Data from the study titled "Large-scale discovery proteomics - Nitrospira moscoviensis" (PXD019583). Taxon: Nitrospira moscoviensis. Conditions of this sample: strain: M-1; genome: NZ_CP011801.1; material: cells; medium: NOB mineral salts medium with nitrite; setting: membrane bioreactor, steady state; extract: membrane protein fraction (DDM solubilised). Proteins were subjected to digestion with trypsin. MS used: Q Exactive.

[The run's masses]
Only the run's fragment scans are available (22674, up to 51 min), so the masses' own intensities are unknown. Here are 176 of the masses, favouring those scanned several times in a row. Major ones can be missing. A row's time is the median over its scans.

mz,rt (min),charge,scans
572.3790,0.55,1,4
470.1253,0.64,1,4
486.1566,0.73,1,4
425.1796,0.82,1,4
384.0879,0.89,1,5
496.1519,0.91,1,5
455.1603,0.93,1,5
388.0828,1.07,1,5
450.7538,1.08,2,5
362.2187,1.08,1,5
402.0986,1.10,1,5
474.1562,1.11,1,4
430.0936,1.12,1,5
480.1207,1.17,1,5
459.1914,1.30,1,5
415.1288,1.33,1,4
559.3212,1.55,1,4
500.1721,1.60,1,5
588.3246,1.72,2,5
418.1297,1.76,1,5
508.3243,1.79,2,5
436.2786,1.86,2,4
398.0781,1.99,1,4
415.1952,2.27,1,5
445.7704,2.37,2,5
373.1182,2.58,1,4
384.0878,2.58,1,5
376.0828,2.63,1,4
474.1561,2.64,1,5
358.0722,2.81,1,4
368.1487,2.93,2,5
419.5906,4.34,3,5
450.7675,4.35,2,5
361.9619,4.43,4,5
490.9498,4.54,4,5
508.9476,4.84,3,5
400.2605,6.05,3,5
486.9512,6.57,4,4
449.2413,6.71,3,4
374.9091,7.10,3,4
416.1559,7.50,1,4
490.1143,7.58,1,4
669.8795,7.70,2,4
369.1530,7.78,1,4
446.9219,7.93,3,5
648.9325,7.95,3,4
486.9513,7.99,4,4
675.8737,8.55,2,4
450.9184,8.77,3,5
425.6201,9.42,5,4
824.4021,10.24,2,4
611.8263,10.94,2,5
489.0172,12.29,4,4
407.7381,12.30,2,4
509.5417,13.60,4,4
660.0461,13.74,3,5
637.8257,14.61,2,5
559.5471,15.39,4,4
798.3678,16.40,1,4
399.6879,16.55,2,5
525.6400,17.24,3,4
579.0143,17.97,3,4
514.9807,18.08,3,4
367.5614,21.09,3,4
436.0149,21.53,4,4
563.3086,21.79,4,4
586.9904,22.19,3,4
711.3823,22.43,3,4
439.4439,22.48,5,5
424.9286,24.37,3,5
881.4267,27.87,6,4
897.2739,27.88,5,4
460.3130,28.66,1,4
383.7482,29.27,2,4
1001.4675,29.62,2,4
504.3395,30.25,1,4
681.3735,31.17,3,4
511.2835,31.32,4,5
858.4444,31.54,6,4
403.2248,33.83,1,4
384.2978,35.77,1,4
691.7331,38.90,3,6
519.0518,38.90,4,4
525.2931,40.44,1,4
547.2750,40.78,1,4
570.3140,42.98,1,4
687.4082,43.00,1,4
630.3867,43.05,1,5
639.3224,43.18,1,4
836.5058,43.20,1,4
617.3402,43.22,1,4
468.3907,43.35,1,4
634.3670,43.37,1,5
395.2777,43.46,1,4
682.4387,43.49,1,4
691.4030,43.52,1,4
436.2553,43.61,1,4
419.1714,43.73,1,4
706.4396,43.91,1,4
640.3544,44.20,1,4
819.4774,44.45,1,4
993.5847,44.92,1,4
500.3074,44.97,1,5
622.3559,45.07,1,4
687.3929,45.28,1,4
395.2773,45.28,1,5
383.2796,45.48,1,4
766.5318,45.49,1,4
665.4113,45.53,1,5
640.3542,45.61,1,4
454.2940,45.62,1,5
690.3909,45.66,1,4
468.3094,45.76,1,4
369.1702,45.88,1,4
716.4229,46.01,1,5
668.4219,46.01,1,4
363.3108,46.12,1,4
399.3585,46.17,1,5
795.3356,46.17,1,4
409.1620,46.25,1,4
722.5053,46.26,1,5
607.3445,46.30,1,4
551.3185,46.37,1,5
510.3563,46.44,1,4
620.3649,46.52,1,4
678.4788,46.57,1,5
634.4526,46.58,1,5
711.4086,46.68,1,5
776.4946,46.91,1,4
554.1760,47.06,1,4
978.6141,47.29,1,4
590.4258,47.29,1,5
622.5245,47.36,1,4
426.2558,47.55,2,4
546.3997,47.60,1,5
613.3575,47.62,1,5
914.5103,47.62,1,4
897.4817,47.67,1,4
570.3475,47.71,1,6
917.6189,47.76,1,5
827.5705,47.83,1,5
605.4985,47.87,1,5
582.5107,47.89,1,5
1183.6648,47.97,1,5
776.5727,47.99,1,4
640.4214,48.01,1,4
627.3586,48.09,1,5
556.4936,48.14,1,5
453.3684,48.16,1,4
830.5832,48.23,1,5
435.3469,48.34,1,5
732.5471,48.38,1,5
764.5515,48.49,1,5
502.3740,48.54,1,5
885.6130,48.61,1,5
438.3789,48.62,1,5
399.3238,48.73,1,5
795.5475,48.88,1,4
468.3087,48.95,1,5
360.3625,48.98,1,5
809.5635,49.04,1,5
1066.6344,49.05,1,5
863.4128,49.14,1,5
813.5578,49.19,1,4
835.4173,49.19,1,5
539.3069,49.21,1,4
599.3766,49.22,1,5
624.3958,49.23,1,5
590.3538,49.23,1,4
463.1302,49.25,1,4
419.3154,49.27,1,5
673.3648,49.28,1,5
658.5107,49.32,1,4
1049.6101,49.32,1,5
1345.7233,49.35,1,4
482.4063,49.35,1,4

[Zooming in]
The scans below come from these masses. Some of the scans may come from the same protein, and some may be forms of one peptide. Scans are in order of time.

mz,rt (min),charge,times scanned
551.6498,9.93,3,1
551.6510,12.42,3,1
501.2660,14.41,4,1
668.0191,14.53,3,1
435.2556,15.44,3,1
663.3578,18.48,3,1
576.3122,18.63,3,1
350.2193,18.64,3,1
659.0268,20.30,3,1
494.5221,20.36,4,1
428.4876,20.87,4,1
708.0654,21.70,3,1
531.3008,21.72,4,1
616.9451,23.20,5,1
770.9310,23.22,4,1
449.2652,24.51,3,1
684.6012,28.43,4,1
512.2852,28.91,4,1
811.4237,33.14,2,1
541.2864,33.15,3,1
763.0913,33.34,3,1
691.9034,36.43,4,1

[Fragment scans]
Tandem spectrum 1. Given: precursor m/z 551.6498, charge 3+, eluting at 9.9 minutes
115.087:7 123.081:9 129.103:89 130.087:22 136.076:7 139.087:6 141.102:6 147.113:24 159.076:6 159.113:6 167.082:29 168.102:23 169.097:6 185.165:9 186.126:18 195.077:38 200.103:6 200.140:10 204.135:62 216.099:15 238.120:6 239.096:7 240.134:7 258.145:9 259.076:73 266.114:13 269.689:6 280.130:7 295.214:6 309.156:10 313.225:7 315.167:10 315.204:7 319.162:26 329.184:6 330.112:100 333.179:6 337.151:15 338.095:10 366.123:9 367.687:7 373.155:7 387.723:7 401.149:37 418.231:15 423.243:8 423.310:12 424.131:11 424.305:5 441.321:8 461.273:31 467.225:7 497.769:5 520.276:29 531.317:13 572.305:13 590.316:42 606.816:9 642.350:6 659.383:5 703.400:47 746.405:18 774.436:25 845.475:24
Ion assignments: 129.103 = y1-H2O, 204.135 = y2, 319.162 = y3, 147.113 = y1, 130.087 = y1-NH3, 186.126 = y2-H2O, 746.405 = y7, 418.231 = y4, 531.317 = y5, 423.310 = b4-H2O, 200.140 = b2, 606.816 = y12++, 441.321 = b4, 467.225 = internal-PPSGQ, 313.225 = internal-AKL, 329.184 = internal-SQL, 269.689 = b5++, 642.350 = y6-NH3
Best match: KAKLPPSGQSQLVDGK 99%
Protein: DNA-directed RNA polymerase subunit beta (rpoB, A0A0K2GAJ6)

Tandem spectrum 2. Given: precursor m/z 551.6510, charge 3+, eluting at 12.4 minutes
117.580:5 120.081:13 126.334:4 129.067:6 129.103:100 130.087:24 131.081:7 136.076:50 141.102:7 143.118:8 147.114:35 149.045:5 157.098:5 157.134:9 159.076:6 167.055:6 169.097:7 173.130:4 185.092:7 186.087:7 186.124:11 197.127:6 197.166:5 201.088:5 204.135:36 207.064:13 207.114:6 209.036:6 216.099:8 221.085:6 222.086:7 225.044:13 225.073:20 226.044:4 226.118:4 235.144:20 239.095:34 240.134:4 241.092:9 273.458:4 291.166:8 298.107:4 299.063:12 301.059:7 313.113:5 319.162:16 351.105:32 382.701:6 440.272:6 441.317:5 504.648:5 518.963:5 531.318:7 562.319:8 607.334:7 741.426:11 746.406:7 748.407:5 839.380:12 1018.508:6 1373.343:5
The same precursor as scan 1, but 2 min later. Shared peaks include that scan's b4, y1, y2, y3, y5 and y7.
Ion assignments: 129.103 = y1-H2O, 204.135 = y2, 147.114 = y1, 130.087 = y1-NH3, 319.162 = y3, 186.124 = y2-H2O, 746.406 = y7, 531.318 = y5, 1018.508 = y10, 441.317 = b4
Best match: KAKLPPSGQSQLVDGK 90%
Protein: DNA-directed RNA polymerase subunit beta (rpoB, A0A0K2GAJ6)

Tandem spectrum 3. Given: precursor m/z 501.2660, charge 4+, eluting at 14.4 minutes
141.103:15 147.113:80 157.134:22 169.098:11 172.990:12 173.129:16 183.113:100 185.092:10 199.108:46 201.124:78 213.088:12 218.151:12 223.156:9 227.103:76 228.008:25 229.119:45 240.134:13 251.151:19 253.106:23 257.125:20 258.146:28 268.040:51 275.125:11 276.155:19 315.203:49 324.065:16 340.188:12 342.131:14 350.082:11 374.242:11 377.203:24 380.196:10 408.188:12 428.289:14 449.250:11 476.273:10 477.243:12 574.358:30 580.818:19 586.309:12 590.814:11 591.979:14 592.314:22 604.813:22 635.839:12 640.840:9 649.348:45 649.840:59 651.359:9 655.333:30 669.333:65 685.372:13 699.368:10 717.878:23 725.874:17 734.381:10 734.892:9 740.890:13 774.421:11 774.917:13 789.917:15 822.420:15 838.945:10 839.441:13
Ion assignments: 147.113 = y1, 201.124 = a2, 649.348 = y12++, 229.119 = b2, 655.333 = b12-NH3++, 258.146 = y2-H2O, 377.203 = y3, 717.878 = y13++, 592.314 = y16+++ M+1, 580.818 = y11++, 276.155 = y2, 591.979 = y16+++, 342.131 = internal-DPE, 839.441 = y15++ M+1, 774.917 = y14++ M+1, 340.188 = internal-PEI, 477.243 = internal-PEIH, 774.421 = y14++, 476.273 = y4, 838.945 = y15++, 699.368 = b13++, 380.196 = internal-EIH, 640.840 = y12-NH3++
Best match: LDPEIHHGLRASAEVTEK 99%
Protein: DNA-directed RNA polymerase subunit beta (rpoB, A0A0K2GAJ6)

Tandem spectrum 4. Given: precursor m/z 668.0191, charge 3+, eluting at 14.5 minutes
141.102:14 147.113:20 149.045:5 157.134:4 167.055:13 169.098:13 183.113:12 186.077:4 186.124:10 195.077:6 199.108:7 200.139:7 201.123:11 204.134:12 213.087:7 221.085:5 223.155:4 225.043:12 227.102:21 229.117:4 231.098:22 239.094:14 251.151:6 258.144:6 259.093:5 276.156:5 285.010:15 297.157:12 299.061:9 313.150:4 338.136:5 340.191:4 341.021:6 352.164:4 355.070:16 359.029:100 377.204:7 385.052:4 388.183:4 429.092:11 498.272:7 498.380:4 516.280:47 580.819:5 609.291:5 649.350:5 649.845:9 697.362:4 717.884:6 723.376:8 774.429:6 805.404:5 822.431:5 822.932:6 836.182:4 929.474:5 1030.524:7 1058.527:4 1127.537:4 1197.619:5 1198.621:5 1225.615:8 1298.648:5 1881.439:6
The same neutral mass as scan 3, at another charge and at about the same time. Shared peaks include that scan's b2, y1, y2, y3, y11++, y12++, y13++ and y14++.
Ion assignments: 147.113 = y1, 201.123 = a2, 377.204 = y3, 717.884 = y13++, 774.429 = y14++, 258.144 = y2-H2O, 649.350 = y12++, 580.819 = y11++, 276.156 = y2, 229.117 = b2
Best match: LDPEIHHGLRASAEVTEK 90%
Protein: DNA-directed RNA polymerase subunit beta (rpoB, A0A0K2GAJ6)

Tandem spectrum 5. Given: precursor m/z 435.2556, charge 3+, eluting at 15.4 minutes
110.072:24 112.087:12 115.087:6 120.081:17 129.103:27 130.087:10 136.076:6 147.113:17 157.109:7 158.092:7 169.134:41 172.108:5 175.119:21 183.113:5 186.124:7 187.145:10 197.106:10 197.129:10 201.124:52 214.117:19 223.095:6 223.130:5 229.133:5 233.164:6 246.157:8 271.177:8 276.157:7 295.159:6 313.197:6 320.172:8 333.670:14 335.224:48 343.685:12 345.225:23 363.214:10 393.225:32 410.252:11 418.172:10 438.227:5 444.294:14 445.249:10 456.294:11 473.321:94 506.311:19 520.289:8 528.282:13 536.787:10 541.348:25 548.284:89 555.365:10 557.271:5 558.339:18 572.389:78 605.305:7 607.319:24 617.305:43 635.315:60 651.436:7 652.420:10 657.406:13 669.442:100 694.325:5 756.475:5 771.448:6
Ion assignments: 669.442 = y6, 473.321 = y4, 548.284 = b4, 572.389 = y5, 635.315 = b5, 201.124 = internal-LS, 335.224 = y6++, 617.305 = b5-H2O, 169.134 = internal-PV-CO, 129.103 = y1-H2O, 607.319 = a5, 147.113 = y1, 112.087 = imm(R-NH3), 456.294 = y4-NH3, 410.252 = internal-PVGR, 197.129 = internal-PV, 652.420 = y6-NH3, 130.087 = y1-NH3, 555.365 = y5-NH3, 418.172 = b3-NH3, 320.172 = b2, 520.289 = a4, 313.197 = internal-VGR, 136.076 = imm(Y), 756.475 = y7, 183.113 = internal-LS-H2O
Best match: RYDLSPVGRLK 99%
Protein: DNA-directed RNA polymerase subunit beta (rpoB, A0A0K2GAJ6)

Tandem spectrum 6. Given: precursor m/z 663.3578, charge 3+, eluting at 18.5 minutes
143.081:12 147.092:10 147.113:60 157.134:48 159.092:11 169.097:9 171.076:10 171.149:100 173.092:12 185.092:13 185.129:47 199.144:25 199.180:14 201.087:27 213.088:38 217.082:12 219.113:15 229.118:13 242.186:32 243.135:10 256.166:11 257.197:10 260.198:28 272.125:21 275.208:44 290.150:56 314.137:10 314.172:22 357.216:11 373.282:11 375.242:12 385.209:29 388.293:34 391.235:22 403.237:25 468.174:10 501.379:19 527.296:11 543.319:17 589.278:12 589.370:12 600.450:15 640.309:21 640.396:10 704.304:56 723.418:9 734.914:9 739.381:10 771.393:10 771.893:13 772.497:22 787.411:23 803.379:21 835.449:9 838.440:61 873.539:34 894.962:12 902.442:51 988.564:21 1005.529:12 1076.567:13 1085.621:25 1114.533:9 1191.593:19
Ion assignments: 171.149 = a2, 838.440 = b8-CH4SO, 147.113 = y1, 902.442 = b8, 275.208 = y2, 388.293 = y3, 873.539 = y8, 385.209 = b7-H2O++, 199.144 = b2, 1085.621 = y10, 787.411 = b7, 772.497 = y7, 272.125 = internal-GDV, 988.564 = y9, 501.379 = y4, 543.319 = y10++, 600.450 = y5, 894.962 = y16++, 256.166 = b3, 527.296 = b5, 257.197 = y2-H2O, 314.137 = internal-PDT, 723.418 = b7-CH4SO, 1114.533 = b10
Best match: VVGRDLM(ox)DPDTGDVILKK picked at isotope +1 99%
Protein: DNA-directed RNA polymerase subunit beta (rpoB, A0A0K2GAJ6)

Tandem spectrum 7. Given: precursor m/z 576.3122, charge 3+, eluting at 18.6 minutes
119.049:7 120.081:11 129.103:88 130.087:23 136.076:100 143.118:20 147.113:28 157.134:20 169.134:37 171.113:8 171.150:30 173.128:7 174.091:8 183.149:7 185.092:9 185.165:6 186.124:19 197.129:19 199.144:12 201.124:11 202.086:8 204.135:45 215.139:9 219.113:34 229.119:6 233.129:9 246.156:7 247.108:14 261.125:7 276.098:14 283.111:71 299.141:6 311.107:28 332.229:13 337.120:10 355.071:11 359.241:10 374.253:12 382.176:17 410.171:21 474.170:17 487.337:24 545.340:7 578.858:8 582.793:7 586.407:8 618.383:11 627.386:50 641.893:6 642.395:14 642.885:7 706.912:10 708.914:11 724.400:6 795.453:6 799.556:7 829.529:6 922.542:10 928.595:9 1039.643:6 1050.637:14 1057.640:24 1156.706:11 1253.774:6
Ion assignments: 136.076 = imm(Y), 129.103 = y1-H2O, 283.111 = a2, 627.386 = y11++, 204.135 = y2, 169.134 = internal-PV-CO, 171.150 = internal-VV-CO, 147.113 = y1, 311.107 = b2, 1057.640 = y9, 130.087 = y1-NH3, 410.171 = b3-CH4SO, 197.129 = internal-PV, 186.124 = y2-H2O, 474.170 = b3, 247.108 = b2-CH4SO, 332.229 = y3, 199.144 = internal-VV, 201.124 = internal-VE-CO, 1156.706 = y10, 618.383 = y11-H2O++, 708.914 = y12++, 928.595 = y8, 233.129 = internal-YP-CO, 578.858 = y10++, 261.125 = internal-YP, 799.556 = y7, 724.400 = internal-PVEEIR, 229.119 = internal-VE
Best match: M(ox)YYPVEEIRVVKGK 99%
Protein: DNA-directed RNA polymerase subunit beta (rpoB, A0A0K2GAJ6)

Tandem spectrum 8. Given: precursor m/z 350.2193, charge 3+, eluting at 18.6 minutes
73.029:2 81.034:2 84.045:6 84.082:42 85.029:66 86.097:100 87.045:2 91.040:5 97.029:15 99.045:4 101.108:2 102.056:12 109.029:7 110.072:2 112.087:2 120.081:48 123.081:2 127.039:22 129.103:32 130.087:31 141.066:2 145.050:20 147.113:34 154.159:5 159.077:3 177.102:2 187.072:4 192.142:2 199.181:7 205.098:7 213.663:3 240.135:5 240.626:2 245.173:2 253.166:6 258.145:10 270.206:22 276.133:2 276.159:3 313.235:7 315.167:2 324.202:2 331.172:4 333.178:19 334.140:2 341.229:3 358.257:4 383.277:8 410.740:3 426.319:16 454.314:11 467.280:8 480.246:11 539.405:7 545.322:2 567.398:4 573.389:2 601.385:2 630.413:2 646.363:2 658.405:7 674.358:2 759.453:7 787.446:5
Ion assignments: 86.097 = imm(L/I), 120.081 = imm(F), 84.082 = imm(K-NH3), 147.113 = y1, 129.103 = y1-H2O, 130.087 = y1-NH3, 333.178 = y3, 426.319 = a4, 102.056 = imm(E), 454.314 = b4, 480.246 = y4, 258.145 = y2-H2O, 383.277 = b3, 467.280 = y8++, 539.405 = a5, 199.181 = a2, 205.098 = internal-FG, 84.045 = imm(E-H2O), 567.398 = b5, 187.072 = internal-GE, 341.229 = internal-LRA, 159.077 = internal-GE-CO, 276.159 = y2, 410.740 = y7++, 112.087 = imm(R-NH3), 646.363 = y6-H2O, 192.142 = b3++, 315.167 = y3-H2O, 334.140 = internal-FGE, 177.102 = internal-FG-CO, 101.108 = imm(K), 240.626 = y4++
Best match: LLRAIFGEK picked at isotope +2 99%
Protein: DNA-directed RNA polymerase subunit beta (rpoB, A0A0K2GAJ6)

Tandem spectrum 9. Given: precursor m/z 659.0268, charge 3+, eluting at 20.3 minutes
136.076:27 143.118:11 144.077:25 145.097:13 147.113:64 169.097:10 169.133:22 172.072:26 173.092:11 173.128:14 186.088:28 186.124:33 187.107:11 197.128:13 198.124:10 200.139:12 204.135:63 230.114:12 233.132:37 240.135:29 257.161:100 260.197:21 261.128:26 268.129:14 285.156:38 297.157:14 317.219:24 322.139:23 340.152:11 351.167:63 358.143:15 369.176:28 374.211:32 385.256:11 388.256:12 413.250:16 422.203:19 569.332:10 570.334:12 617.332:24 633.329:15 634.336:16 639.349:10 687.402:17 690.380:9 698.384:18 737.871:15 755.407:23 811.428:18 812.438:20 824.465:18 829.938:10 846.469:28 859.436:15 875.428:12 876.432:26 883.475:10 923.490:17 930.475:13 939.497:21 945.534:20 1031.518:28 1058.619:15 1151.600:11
Ion assignments: 147.113 = y1, 204.135 = y2, 285.156 = internal-GQV, 186.124 = b2, 317.219 = y3, 755.407 = b8, 939.497 = y9, 698.384 = b7, 824.465 = y8, 923.490 = b10, 687.402 = y7, 413.250 = b4, 737.871 = b15++, 297.157 = b3-NH3, 388.256 = y4, 187.107 = y2-NH3, 1151.600 = b12, 385.256 = a4, 829.938 = b17++, 639.349 = y13++, 169.097 = b2-NH3, 198.124 = b4-H2O++
Best match: KGQVLGDGPAIDHGELALGK 99%
Protein: DNA-directed RNA polymerase subunit beta (rpoB, A0A0K2GAJ6)

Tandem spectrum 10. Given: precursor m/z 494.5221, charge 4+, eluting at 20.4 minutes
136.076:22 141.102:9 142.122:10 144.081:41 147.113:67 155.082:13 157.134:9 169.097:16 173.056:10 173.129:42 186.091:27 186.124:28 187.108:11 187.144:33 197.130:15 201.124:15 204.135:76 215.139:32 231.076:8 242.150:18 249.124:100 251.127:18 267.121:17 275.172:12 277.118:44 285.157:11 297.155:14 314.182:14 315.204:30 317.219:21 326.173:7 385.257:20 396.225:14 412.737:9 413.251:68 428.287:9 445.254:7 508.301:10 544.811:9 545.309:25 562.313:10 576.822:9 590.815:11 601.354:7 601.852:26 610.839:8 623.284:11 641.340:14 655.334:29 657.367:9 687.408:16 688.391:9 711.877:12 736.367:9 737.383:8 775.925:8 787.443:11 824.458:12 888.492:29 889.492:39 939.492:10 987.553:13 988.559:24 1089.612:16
The same neutral mass as scan 9, at another charge and at about the same time. Shared peaks include that scan's b2, b4, y1, y2, y3, y7, y8 and y9.
Ion assignments: 204.135 = y2, 413.251 = b4, 147.113 = y1, 186.124 = b2, 317.219 = y3, 385.257 = a4, 242.150 = internal-ALG, 169.097 = b2-NH3, 687.408 = y7, 314.182 = b3, 396.225 = b4-NH3, 297.155 = b3-NH3, 824.458 = y8, 285.157 = internal-GQV, 187.108 = y2-NH3, 562.313 = y11++, 939.492 = y9, 412.737 = y8++, 610.839 = y12++
Best match: KGQVLGDGPAIDHGELALGK 99%
Protein: DNA-directed RNA polymerase subunit beta (rpoB, A0A0K2GAJ6)

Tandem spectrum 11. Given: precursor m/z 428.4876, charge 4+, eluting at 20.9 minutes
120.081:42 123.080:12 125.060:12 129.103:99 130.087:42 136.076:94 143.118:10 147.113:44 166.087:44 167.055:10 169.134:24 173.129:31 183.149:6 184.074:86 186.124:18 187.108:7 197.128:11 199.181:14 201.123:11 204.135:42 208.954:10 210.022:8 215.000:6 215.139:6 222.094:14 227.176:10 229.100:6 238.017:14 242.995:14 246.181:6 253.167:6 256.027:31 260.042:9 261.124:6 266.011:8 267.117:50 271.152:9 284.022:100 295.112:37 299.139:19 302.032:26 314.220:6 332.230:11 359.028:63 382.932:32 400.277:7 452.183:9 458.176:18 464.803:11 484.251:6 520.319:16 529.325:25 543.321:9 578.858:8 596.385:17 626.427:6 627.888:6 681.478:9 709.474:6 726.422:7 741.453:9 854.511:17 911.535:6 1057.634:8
Compared with scan 7, the neutral mass is about 15.99 Da lighter. Shared peaks include scan 7's y1, y2, y3, y9 and y10++. Moved by the same mass: scan 7's b2 to 295.112, b3 to 458.176.
Ion assignments: 129.103 = y1-H2O, 136.076 = imm(Y), 267.117 = a2, 147.113 = y1, 204.135 = y2, 130.087 = y1-NH3, 295.112 = b2, 529.325 = y9++, 186.124 = y2-H2O, 458.176 = b3, 520.319 = y9-H2O++, 332.230 = y3, 464.803 = y8++, 1057.634 = y9, 578.858 = y10++, 400.277 = y7++, 187.108 = y2-NH3, 314.220 = y3-H2O
Best match: MYYPVEEIRVVKGK 99%
Protein: DNA-directed RNA polymerase subunit beta (rpoB, A0A0K2GAJ6)

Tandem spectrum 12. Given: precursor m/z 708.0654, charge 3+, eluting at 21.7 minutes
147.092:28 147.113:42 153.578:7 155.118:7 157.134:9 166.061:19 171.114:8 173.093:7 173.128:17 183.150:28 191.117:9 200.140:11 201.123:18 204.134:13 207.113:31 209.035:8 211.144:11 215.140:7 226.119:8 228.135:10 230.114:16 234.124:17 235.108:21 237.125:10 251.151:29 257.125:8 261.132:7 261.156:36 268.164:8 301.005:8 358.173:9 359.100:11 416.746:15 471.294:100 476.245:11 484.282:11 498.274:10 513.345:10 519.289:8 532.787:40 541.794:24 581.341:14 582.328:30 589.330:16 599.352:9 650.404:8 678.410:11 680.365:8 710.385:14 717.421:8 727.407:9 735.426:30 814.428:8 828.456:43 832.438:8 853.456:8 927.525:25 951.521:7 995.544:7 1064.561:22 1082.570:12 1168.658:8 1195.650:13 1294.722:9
Ion assignments: 471.294 = y5, 828.456 = y8, 147.113 = y1, 532.787 = b10-H2O++, 261.156 = y3, 735.426 = b7, 582.328 = y6-NH3, 251.151 = b2, 183.150 = internal-PL-CO, 927.525 = y9, 541.794 = b10++, 1064.561 = b10-H2O, 201.123 = internal-SI, 173.128 = internal-SI-CO, 589.330 = b11-H2O++, 230.114 = internal-TQ, 416.746 = b8++, 710.385 = y7-NH3, 204.134 = y2, 1195.650 = b11, 1082.570 = b10, 678.410 = b6, 211.144 = internal-PL, 228.135 = internal-LGG, 498.274 = b9++, 727.407 = y7, 599.352 = y6, 1294.722 = b12, 358.173 = internal-TQQ, 814.428 = y16-NH3++, 226.119 = internal-QP, 171.114 = internal-IG, 268.164 = internal-IGP, 257.125 = internal-QQ, 717.421 = b7-H2O, 951.521 = b18-NH3++, 995.544 = b9
Best match: IHARSIGPYSLVTQQPLGGK 99%
Protein: DNA-directed RNA polymerase subunit beta (rpoB, A0A0K2GAJ6)

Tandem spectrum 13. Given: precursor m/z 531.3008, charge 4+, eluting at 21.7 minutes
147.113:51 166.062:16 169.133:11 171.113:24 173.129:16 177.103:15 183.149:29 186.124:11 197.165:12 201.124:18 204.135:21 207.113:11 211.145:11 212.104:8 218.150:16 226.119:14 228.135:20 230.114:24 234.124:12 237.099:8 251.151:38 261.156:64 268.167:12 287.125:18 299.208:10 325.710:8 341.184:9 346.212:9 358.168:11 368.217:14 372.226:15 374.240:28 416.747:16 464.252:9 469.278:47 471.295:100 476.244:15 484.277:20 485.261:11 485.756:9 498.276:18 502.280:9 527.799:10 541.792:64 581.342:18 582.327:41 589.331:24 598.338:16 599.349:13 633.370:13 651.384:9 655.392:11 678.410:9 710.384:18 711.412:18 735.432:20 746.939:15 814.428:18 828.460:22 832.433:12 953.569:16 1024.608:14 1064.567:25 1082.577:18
The same neutral mass as scan 12, at another charge and at about the same time. Shared peaks include scan 12's b10, b10++, y1, y2, y3, y5, y6 and y8.
Ion assignments: 471.295 = y5, 541.792 = b10++, 261.156 = y3, 147.113 = y1, 582.327 = y6-NH3, 251.151 = b2, 183.149 = internal-PL-CO, 374.240 = y4, 1064.567 = b10-H2O, 230.114 = internal-TQ, 171.113 = internal-IG, 589.331 = b11-H2O++, 828.460 = y8, 204.135 = y2, 228.135 = internal-LGG, 735.432 = b7, 498.276 = b9++, 201.124 = internal-SI, 1082.577 = b10, 710.384 = y7-NH3, 173.129 = internal-SI-CO, 598.338 = b11++, 416.747 = b8++, 368.217 = b7++, 226.119 = internal-QP, 599.349 = y6, 268.167 = internal-IGP, 211.145 = internal-PL, 186.124 = y2-H2O, 678.410 = b6, 212.104 = internal-TQ-H2O
Best match: IHARSIGPYSLVTQQPLGGK 99%
Protein: DNA-directed RNA polymerase subunit beta (rpoB, A0A0K2GAJ6)

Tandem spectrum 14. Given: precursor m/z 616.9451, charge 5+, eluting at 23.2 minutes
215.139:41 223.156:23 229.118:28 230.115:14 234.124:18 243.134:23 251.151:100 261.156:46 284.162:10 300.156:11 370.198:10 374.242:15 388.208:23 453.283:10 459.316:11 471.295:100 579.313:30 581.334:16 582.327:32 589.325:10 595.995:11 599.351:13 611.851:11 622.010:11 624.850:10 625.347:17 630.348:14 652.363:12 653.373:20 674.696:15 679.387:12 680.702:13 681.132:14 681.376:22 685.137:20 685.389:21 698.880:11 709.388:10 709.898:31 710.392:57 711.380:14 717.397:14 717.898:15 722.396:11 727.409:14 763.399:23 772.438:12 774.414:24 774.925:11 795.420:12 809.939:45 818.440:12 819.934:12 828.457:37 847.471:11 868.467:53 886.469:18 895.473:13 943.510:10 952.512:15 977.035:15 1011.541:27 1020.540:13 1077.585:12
Ion assignments: 251.151 = b2, 471.295 = y5, 710.392 = y7-NH3, 261.156 = y3, 809.939 = b14-NH3++, 828.457 = y8, 582.327 = y6-NH3, 709.898 = b12-NH3++, 1011.541 = b18-H2O++, 388.208 = b3, 223.156 = a2, 685.389 = y13-H2O++, 374.242 = y4, 977.035 = b17++, 727.409 = y7, 230.115 = internal-TQ, 599.351 = y6, 680.702 = b18+++, 1020.540 = b18++, 370.198 = b3-H2O, 709.388 = b12-H2O++
Best match: LHHLVDDKIHARSIGPYSLVTQQPLGGK picked at isotope +1 90%
Protein: DNA-directed RNA polymerase subunit beta (rpoB, A0A0K2GAJ6)

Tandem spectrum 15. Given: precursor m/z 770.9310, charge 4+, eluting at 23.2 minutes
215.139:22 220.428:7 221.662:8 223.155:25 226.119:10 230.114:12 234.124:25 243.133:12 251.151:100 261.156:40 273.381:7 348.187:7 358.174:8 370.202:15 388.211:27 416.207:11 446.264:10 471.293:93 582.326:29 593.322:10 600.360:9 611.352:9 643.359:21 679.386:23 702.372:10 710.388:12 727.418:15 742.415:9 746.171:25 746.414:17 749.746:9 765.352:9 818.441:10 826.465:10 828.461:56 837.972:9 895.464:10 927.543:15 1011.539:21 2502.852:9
Ion assignments: 251.151 = b2, 471.293 = y5, 828.461 = y8, 261.156 = y3, 582.326 = y6-NH3, 388.211 = b3, 223.155 = a2, 1011.539 = b18-H2O++, 370.202 = b3-H2O, 727.418 = y7, 230.114 = internal-TQ, 710.388 = y7-NH3, 226.119 = internal-QP, 600.360 = b5, 837.972 = b15-H2O++, 358.174 = internal-TQQ
Best match: LHHLVDDKIHARSIGPYSLVTQQPLGGK picked at isotope +1 90%
Protein: DNA-directed RNA polymerase subunit beta (rpoB, A0A0K2GAJ6)

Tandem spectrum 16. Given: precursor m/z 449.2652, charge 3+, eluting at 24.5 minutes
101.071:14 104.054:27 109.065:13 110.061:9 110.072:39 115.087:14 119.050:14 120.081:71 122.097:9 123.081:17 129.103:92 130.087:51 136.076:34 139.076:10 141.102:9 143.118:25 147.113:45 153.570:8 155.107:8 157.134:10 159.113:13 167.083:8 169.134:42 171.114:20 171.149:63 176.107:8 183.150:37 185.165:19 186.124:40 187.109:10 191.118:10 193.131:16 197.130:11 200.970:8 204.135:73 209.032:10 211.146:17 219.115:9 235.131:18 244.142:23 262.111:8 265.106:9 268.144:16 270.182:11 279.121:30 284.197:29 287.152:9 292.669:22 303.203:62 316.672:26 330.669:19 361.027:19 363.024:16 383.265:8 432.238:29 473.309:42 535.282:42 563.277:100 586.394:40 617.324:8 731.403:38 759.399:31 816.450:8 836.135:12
Ion assignments: no ion series assigned
Best match: no peptide assigned

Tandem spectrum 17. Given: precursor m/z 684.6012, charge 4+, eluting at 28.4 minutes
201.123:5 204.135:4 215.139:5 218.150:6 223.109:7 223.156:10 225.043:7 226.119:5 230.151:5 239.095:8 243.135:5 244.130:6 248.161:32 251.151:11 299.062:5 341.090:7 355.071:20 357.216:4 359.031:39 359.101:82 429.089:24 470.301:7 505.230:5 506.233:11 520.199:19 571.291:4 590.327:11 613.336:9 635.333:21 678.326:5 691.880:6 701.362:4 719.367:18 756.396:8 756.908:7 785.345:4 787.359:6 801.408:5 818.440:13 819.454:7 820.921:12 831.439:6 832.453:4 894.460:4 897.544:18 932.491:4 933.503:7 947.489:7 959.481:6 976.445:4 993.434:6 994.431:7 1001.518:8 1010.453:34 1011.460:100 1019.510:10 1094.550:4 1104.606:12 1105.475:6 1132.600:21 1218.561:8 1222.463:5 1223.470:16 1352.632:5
Ion assignments: 248.161 = y2, 635.333 = b11++, 1132.600 = b10, 719.367 = y6, 818.440 = y7, 820.921 = b14++, 1104.606 = a10, 506.233 = internal-EFEV M+1, 590.327 = y5, 1019.510 = b9, 613.336 = b5, 756.396 = b13++, 1001.518 = b9-H2O, 947.489 = y8, 933.503 = b8 M+1, 691.880 = b12++, 831.439 = b7, 230.151 = y2-H2O, 1352.632 = y11, 505.230 = internal-EFEV, 801.408 = y7-NH3, 932.491 = b8, 701.362 = y6-H2O, 1094.550 = y9, 894.460 = b15++
Best match: LVREDAFTSIHIEEFEVEARDTK picked at isotope +1 99%
Protein: DNA-directed RNA polymerase subunit beta (rpoB, A0A0K2GAJ6)

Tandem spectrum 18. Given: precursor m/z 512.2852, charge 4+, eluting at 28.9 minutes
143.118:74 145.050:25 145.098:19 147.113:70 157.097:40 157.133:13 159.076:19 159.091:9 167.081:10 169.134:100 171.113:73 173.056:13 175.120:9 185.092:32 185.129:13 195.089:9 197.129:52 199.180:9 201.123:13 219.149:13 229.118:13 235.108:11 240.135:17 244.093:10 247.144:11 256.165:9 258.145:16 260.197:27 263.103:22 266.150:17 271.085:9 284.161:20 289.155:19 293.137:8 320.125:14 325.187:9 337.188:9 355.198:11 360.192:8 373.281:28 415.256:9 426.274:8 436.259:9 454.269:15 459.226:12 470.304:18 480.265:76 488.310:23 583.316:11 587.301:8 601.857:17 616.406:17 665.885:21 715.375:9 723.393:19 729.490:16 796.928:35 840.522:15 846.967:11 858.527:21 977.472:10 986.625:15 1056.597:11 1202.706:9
Ion assignments: 169.134 = internal-PV-CO, 143.118 = a2, 171.113 = b2, 147.113 = y1, 197.129 = internal-PV, 157.097 = internal-SP-CO, 796.928 = y14++, 185.092 = internal-SP, 373.281 = y3, 260.197 = y2, 488.310 = y4, 263.103 = internal-FD, 858.527 = y7, 665.885 = y12++, 284.161 = internal-SPV, 159.076 = internal-AS, 723.393 = y13++, 470.304 = y4-H2O, 266.150 = internal-SPV-H2O, 240.135 = b3-H2O, 601.857 = y10++, 616.406 = y5, 729.490 = y6, 258.145 = b3, 454.269 = b5, 840.522 = y7-H2O, 986.625 = y8, 320.125 = internal-FDG, 201.123 = internal-DL-CO, 219.149 = internal-VF-CO, 229.118 = internal-DL, 173.056 = internal-DG, 459.226 = internal-PVFD, 235.108 = internal-FD-CO, 355.198 = b4, 583.316 = b6-H2O, 247.144 = internal-VF, 167.081 = internal-SP-H2O, 244.093 = internal-DGA, 1202.706 = y10, 436.259 = b5-H2O, 337.188 = b4-H2O, 426.274 = a5
Best match: VASPVFDGASEKEIKDLLK 99%
Protein: DNA-directed RNA polymerase subunit beta (rpoB, A0A0K2GAJ6)

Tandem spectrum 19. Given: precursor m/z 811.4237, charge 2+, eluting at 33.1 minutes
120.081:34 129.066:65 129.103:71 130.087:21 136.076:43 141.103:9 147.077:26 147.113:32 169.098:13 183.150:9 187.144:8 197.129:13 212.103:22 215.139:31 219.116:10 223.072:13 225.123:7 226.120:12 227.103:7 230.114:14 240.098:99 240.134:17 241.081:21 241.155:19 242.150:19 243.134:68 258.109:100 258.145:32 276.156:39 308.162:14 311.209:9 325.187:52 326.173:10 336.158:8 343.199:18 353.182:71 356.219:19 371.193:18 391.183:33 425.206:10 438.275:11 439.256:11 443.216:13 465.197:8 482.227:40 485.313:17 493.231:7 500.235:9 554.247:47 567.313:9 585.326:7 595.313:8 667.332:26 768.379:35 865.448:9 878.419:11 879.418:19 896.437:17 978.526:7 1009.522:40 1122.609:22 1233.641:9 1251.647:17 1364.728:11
Ion assignments: 258.109 = b2, 240.098 = b2-H2O, 129.103 = y1-H2O, 353.182 = b3-H2O, 243.134 = internal-IE, 554.247 = y4, 136.076 = imm(Y), 1009.522 = y8, 482.227 = b4-H2O, 276.156 = y2, 768.379 = y6, 391.183 = y3, 147.113 = y1, 258.145 = y2-H2O, 215.139 = internal-TL, 667.332 = y5, 1122.609 = y9, 130.087 = y1-NH3, 241.081 = b2-NH3, 879.418 = y7-NH3, 242.150 = internal-QI, 356.219 = internal-IEI, 343.199 = a3, 371.193 = b3, 896.437 = y7, 1251.647 = y10, 230.114 = a2, 197.129 = internal-TL-H2O, 1364.728 = y11, 878.419 = y7-H2O, 1233.641 = y10-H2O, 500.235 = b4, 187.144 = internal-TL-CO, 595.313 = b5-H2O, 225.123 = internal-IE-H2O, 493.231 = internal-TLYD
Best match: EQIEILQTLYDEK 99%
Protein: DNA-directed RNA polymerase subunit beta (rpoB, A0A0K2GAJ6)

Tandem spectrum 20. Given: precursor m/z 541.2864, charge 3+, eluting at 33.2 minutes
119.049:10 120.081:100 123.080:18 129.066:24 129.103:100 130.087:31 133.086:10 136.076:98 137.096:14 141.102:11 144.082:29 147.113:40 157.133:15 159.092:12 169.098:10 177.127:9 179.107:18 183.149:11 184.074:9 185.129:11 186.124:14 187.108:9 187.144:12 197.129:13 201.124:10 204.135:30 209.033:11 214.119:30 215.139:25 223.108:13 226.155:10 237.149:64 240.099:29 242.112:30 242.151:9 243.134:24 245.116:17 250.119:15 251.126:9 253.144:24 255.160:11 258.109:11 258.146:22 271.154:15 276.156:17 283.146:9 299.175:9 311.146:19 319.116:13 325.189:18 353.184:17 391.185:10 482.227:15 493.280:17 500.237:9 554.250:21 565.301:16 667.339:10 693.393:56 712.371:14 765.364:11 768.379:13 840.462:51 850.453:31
Same neutral mass as scan 19, in a different charge state and at about the same time. Recurring here: that scan's b2, b4, y1, y2, y3, y4, y5 and y6.
Ion assignments: 129.103 = y1-H2O, 136.076 = imm(Y), 147.113 = y1, 130.087 = y1-NH3, 240.099 = b2-H2O, 258.146 = y2-H2O, 554.250 = y4, 276.156 = y2, 353.184 = b3-H2O, 482.227 = b4-H2O, 768.379 = y6, 258.109 = b2, 667.339 = y5, 391.185 = y3, 500.237 = b4
Best match: EQIEILQTLYDEK 99%
Protein: DNA-directed RNA polymerase subunit beta (rpoB, A0A0K2GAJ6)

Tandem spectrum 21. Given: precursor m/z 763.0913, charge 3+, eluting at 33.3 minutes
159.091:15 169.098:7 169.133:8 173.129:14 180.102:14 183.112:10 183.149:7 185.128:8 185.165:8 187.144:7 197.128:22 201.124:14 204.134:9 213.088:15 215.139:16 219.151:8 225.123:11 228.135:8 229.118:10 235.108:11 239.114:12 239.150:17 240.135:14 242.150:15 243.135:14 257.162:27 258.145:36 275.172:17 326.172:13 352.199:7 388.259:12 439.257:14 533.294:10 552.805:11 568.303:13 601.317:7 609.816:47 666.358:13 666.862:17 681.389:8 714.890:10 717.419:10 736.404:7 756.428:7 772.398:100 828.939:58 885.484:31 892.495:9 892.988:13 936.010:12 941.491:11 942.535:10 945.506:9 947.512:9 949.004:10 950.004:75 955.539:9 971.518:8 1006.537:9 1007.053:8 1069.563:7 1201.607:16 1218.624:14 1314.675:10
Ion assignments: 772.398 = b13++, 950.004 = b16++, 828.939 = b14++, 609.816 = b10++, 258.145 = y2-NH3, 885.484 = b15++, 257.162 = y2-H2O, 275.172 = y2, 666.862 = b11++ M+1, 215.139 = internal-IE-CO, 1201.607 = b10-NH3, 213.088 = internal-PD, 242.150 = internal-IQ, 201.124 = internal-ID-CO, 1218.624 = b10, 439.257 = internal-IDIP, 243.135 = internal-IE, 666.358 = b11++, 568.303 = internal-PDLIE, 326.172 = internal-DIP, 388.259 = y3, 225.123 = internal-IE-H2O, 235.108 = a2, 941.491 = b16-NH3++, 714.890 = b12++, 229.118 = internal-ID, 1314.675 = b11-NH3, 955.539 = y8, 1006.537 = b17++, 228.135 = internal-NI, 756.428 = y13++, 601.317 = b5-H2O
Best match: DFSRIRTNIDIPDLIEIQK picked at isotope +1 99%
Protein: DNA-directed RNA polymerase subunit beta (rpoB, A0A0K2GAJ6)

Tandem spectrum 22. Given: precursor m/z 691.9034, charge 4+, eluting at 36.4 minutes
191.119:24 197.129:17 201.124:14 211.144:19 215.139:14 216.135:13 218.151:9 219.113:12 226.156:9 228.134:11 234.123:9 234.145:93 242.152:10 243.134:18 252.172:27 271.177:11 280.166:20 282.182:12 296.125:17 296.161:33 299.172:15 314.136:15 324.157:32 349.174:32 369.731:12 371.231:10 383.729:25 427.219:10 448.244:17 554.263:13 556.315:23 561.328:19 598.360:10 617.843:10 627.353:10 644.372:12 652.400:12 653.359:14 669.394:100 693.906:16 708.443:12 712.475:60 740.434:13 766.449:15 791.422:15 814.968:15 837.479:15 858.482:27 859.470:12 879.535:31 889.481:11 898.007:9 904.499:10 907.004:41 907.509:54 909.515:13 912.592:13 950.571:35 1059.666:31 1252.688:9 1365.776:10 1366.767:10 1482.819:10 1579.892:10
Ion assignments: 669.394 = b7, 234.145 = y2, 907.509 = y17++ M+1, 907.004 = y17++, 950.571 = b10, 349.174 = y3, 879.535 = b9, 858.482 = y16++, 383.729 = b8++, 556.315 = b6, 561.328 = y5, 211.144 = internal-IP, 243.134 = internal-EI, 296.125 = internal-PSE-H2O, 197.129 = internal-LT-H2O, 448.244 = y4, 693.906 = y13++, 766.449 = b8, 314.136 = internal-PSE, 299.172 = b4, 814.968 = y15++, 791.422 = y7, 215.139 = internal-LT, 216.135 = y2-H2O, 644.372 = y12++, 282.182 = internal-PLA, 271.177 = a4, 228.134 = internal-AGV, 427.219 = internal-PSEL, 371.231 = internal-KEI, 904.499 = y8, 898.007 = y17-H2O++
Best match: AAGVKEIPLAPSELVGRAVLTELVDSK picked at isotope +2 99%
Protein: DNA-directed RNA polymerase subunit beta (rpoB, A0A0K2GAJ6)

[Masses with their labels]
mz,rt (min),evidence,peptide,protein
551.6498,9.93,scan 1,KAKLPPSGQSQLVDGK,rpoB
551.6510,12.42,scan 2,KAKLPPSGQSQLVDGK,rpoB
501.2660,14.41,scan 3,LDPEIHHGLRASAEVTEK,rpoB
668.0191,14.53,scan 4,LDPEIHHGLRASAEVTEK,rpoB
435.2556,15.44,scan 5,RYDLSPVGRLK,rpoB
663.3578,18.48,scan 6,VVGRDLM(ox)DPDTGDVILKK picked at isotope +1,rpoB
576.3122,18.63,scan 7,M(ox)YYPVEEIRVVKGK,rpoB
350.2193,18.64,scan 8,LLRAIFGEK picked at isotope +2,rpoB
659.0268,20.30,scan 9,KGQVLGDGPAIDHGELALGK,rpoB
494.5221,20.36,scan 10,KGQVLGDGPAIDHGELALGK,rpoB
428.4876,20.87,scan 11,MYYPVEEIRVVKGK,rpoB
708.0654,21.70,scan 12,IHARSIGPYSLVTQQPLGGK,rpoB
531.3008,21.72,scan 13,IHARSIGPYSLVTQQPLGGK,rpoB
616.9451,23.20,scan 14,LHHLVDDKIHARSIGPYSLVTQQPLGGK picked at isotope +1,rpoB
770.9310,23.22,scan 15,LHHLVDDKIHARSIGPYSLVTQQPLGGK picked at isotope +1,rpoB
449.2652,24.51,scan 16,unassigned,-
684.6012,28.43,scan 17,LVREDAFTSIHIEEFEVEARDTK picked at isotope +1,rpoB
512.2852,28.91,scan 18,VASPVFDGASEKEIKDLLK,rpoB
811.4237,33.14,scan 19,EQIEILQTLYDEK,rpoB
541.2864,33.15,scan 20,EQIEILQTLYDEK,rpoB
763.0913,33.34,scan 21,DFSRIRTNIDIPDLIEIQK picked at isotope +1,rpoB
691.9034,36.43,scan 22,AAGVKEIPLAPSELVGRAVLTELVDSK picked at isotope +2,rpoB

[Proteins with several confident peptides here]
- Scans 1, 2, 3, 4, 5, 6, 7, 8, 9, 10, 11, 12, 13, 14, 15, 17, 18, 19, 20, 21 and 22: 14 peptides of DNA-directed RNA polymerase subunit beta (rpoB, A0A0K2GAJ6). These scans cover residues 14-32, 229-242, 247-264, 287-313, 401-411, 787-806, 830-852, 909-917, 991-1008, 1048-1060, 1156-1190 and 1209-1236 of its 1318 residues.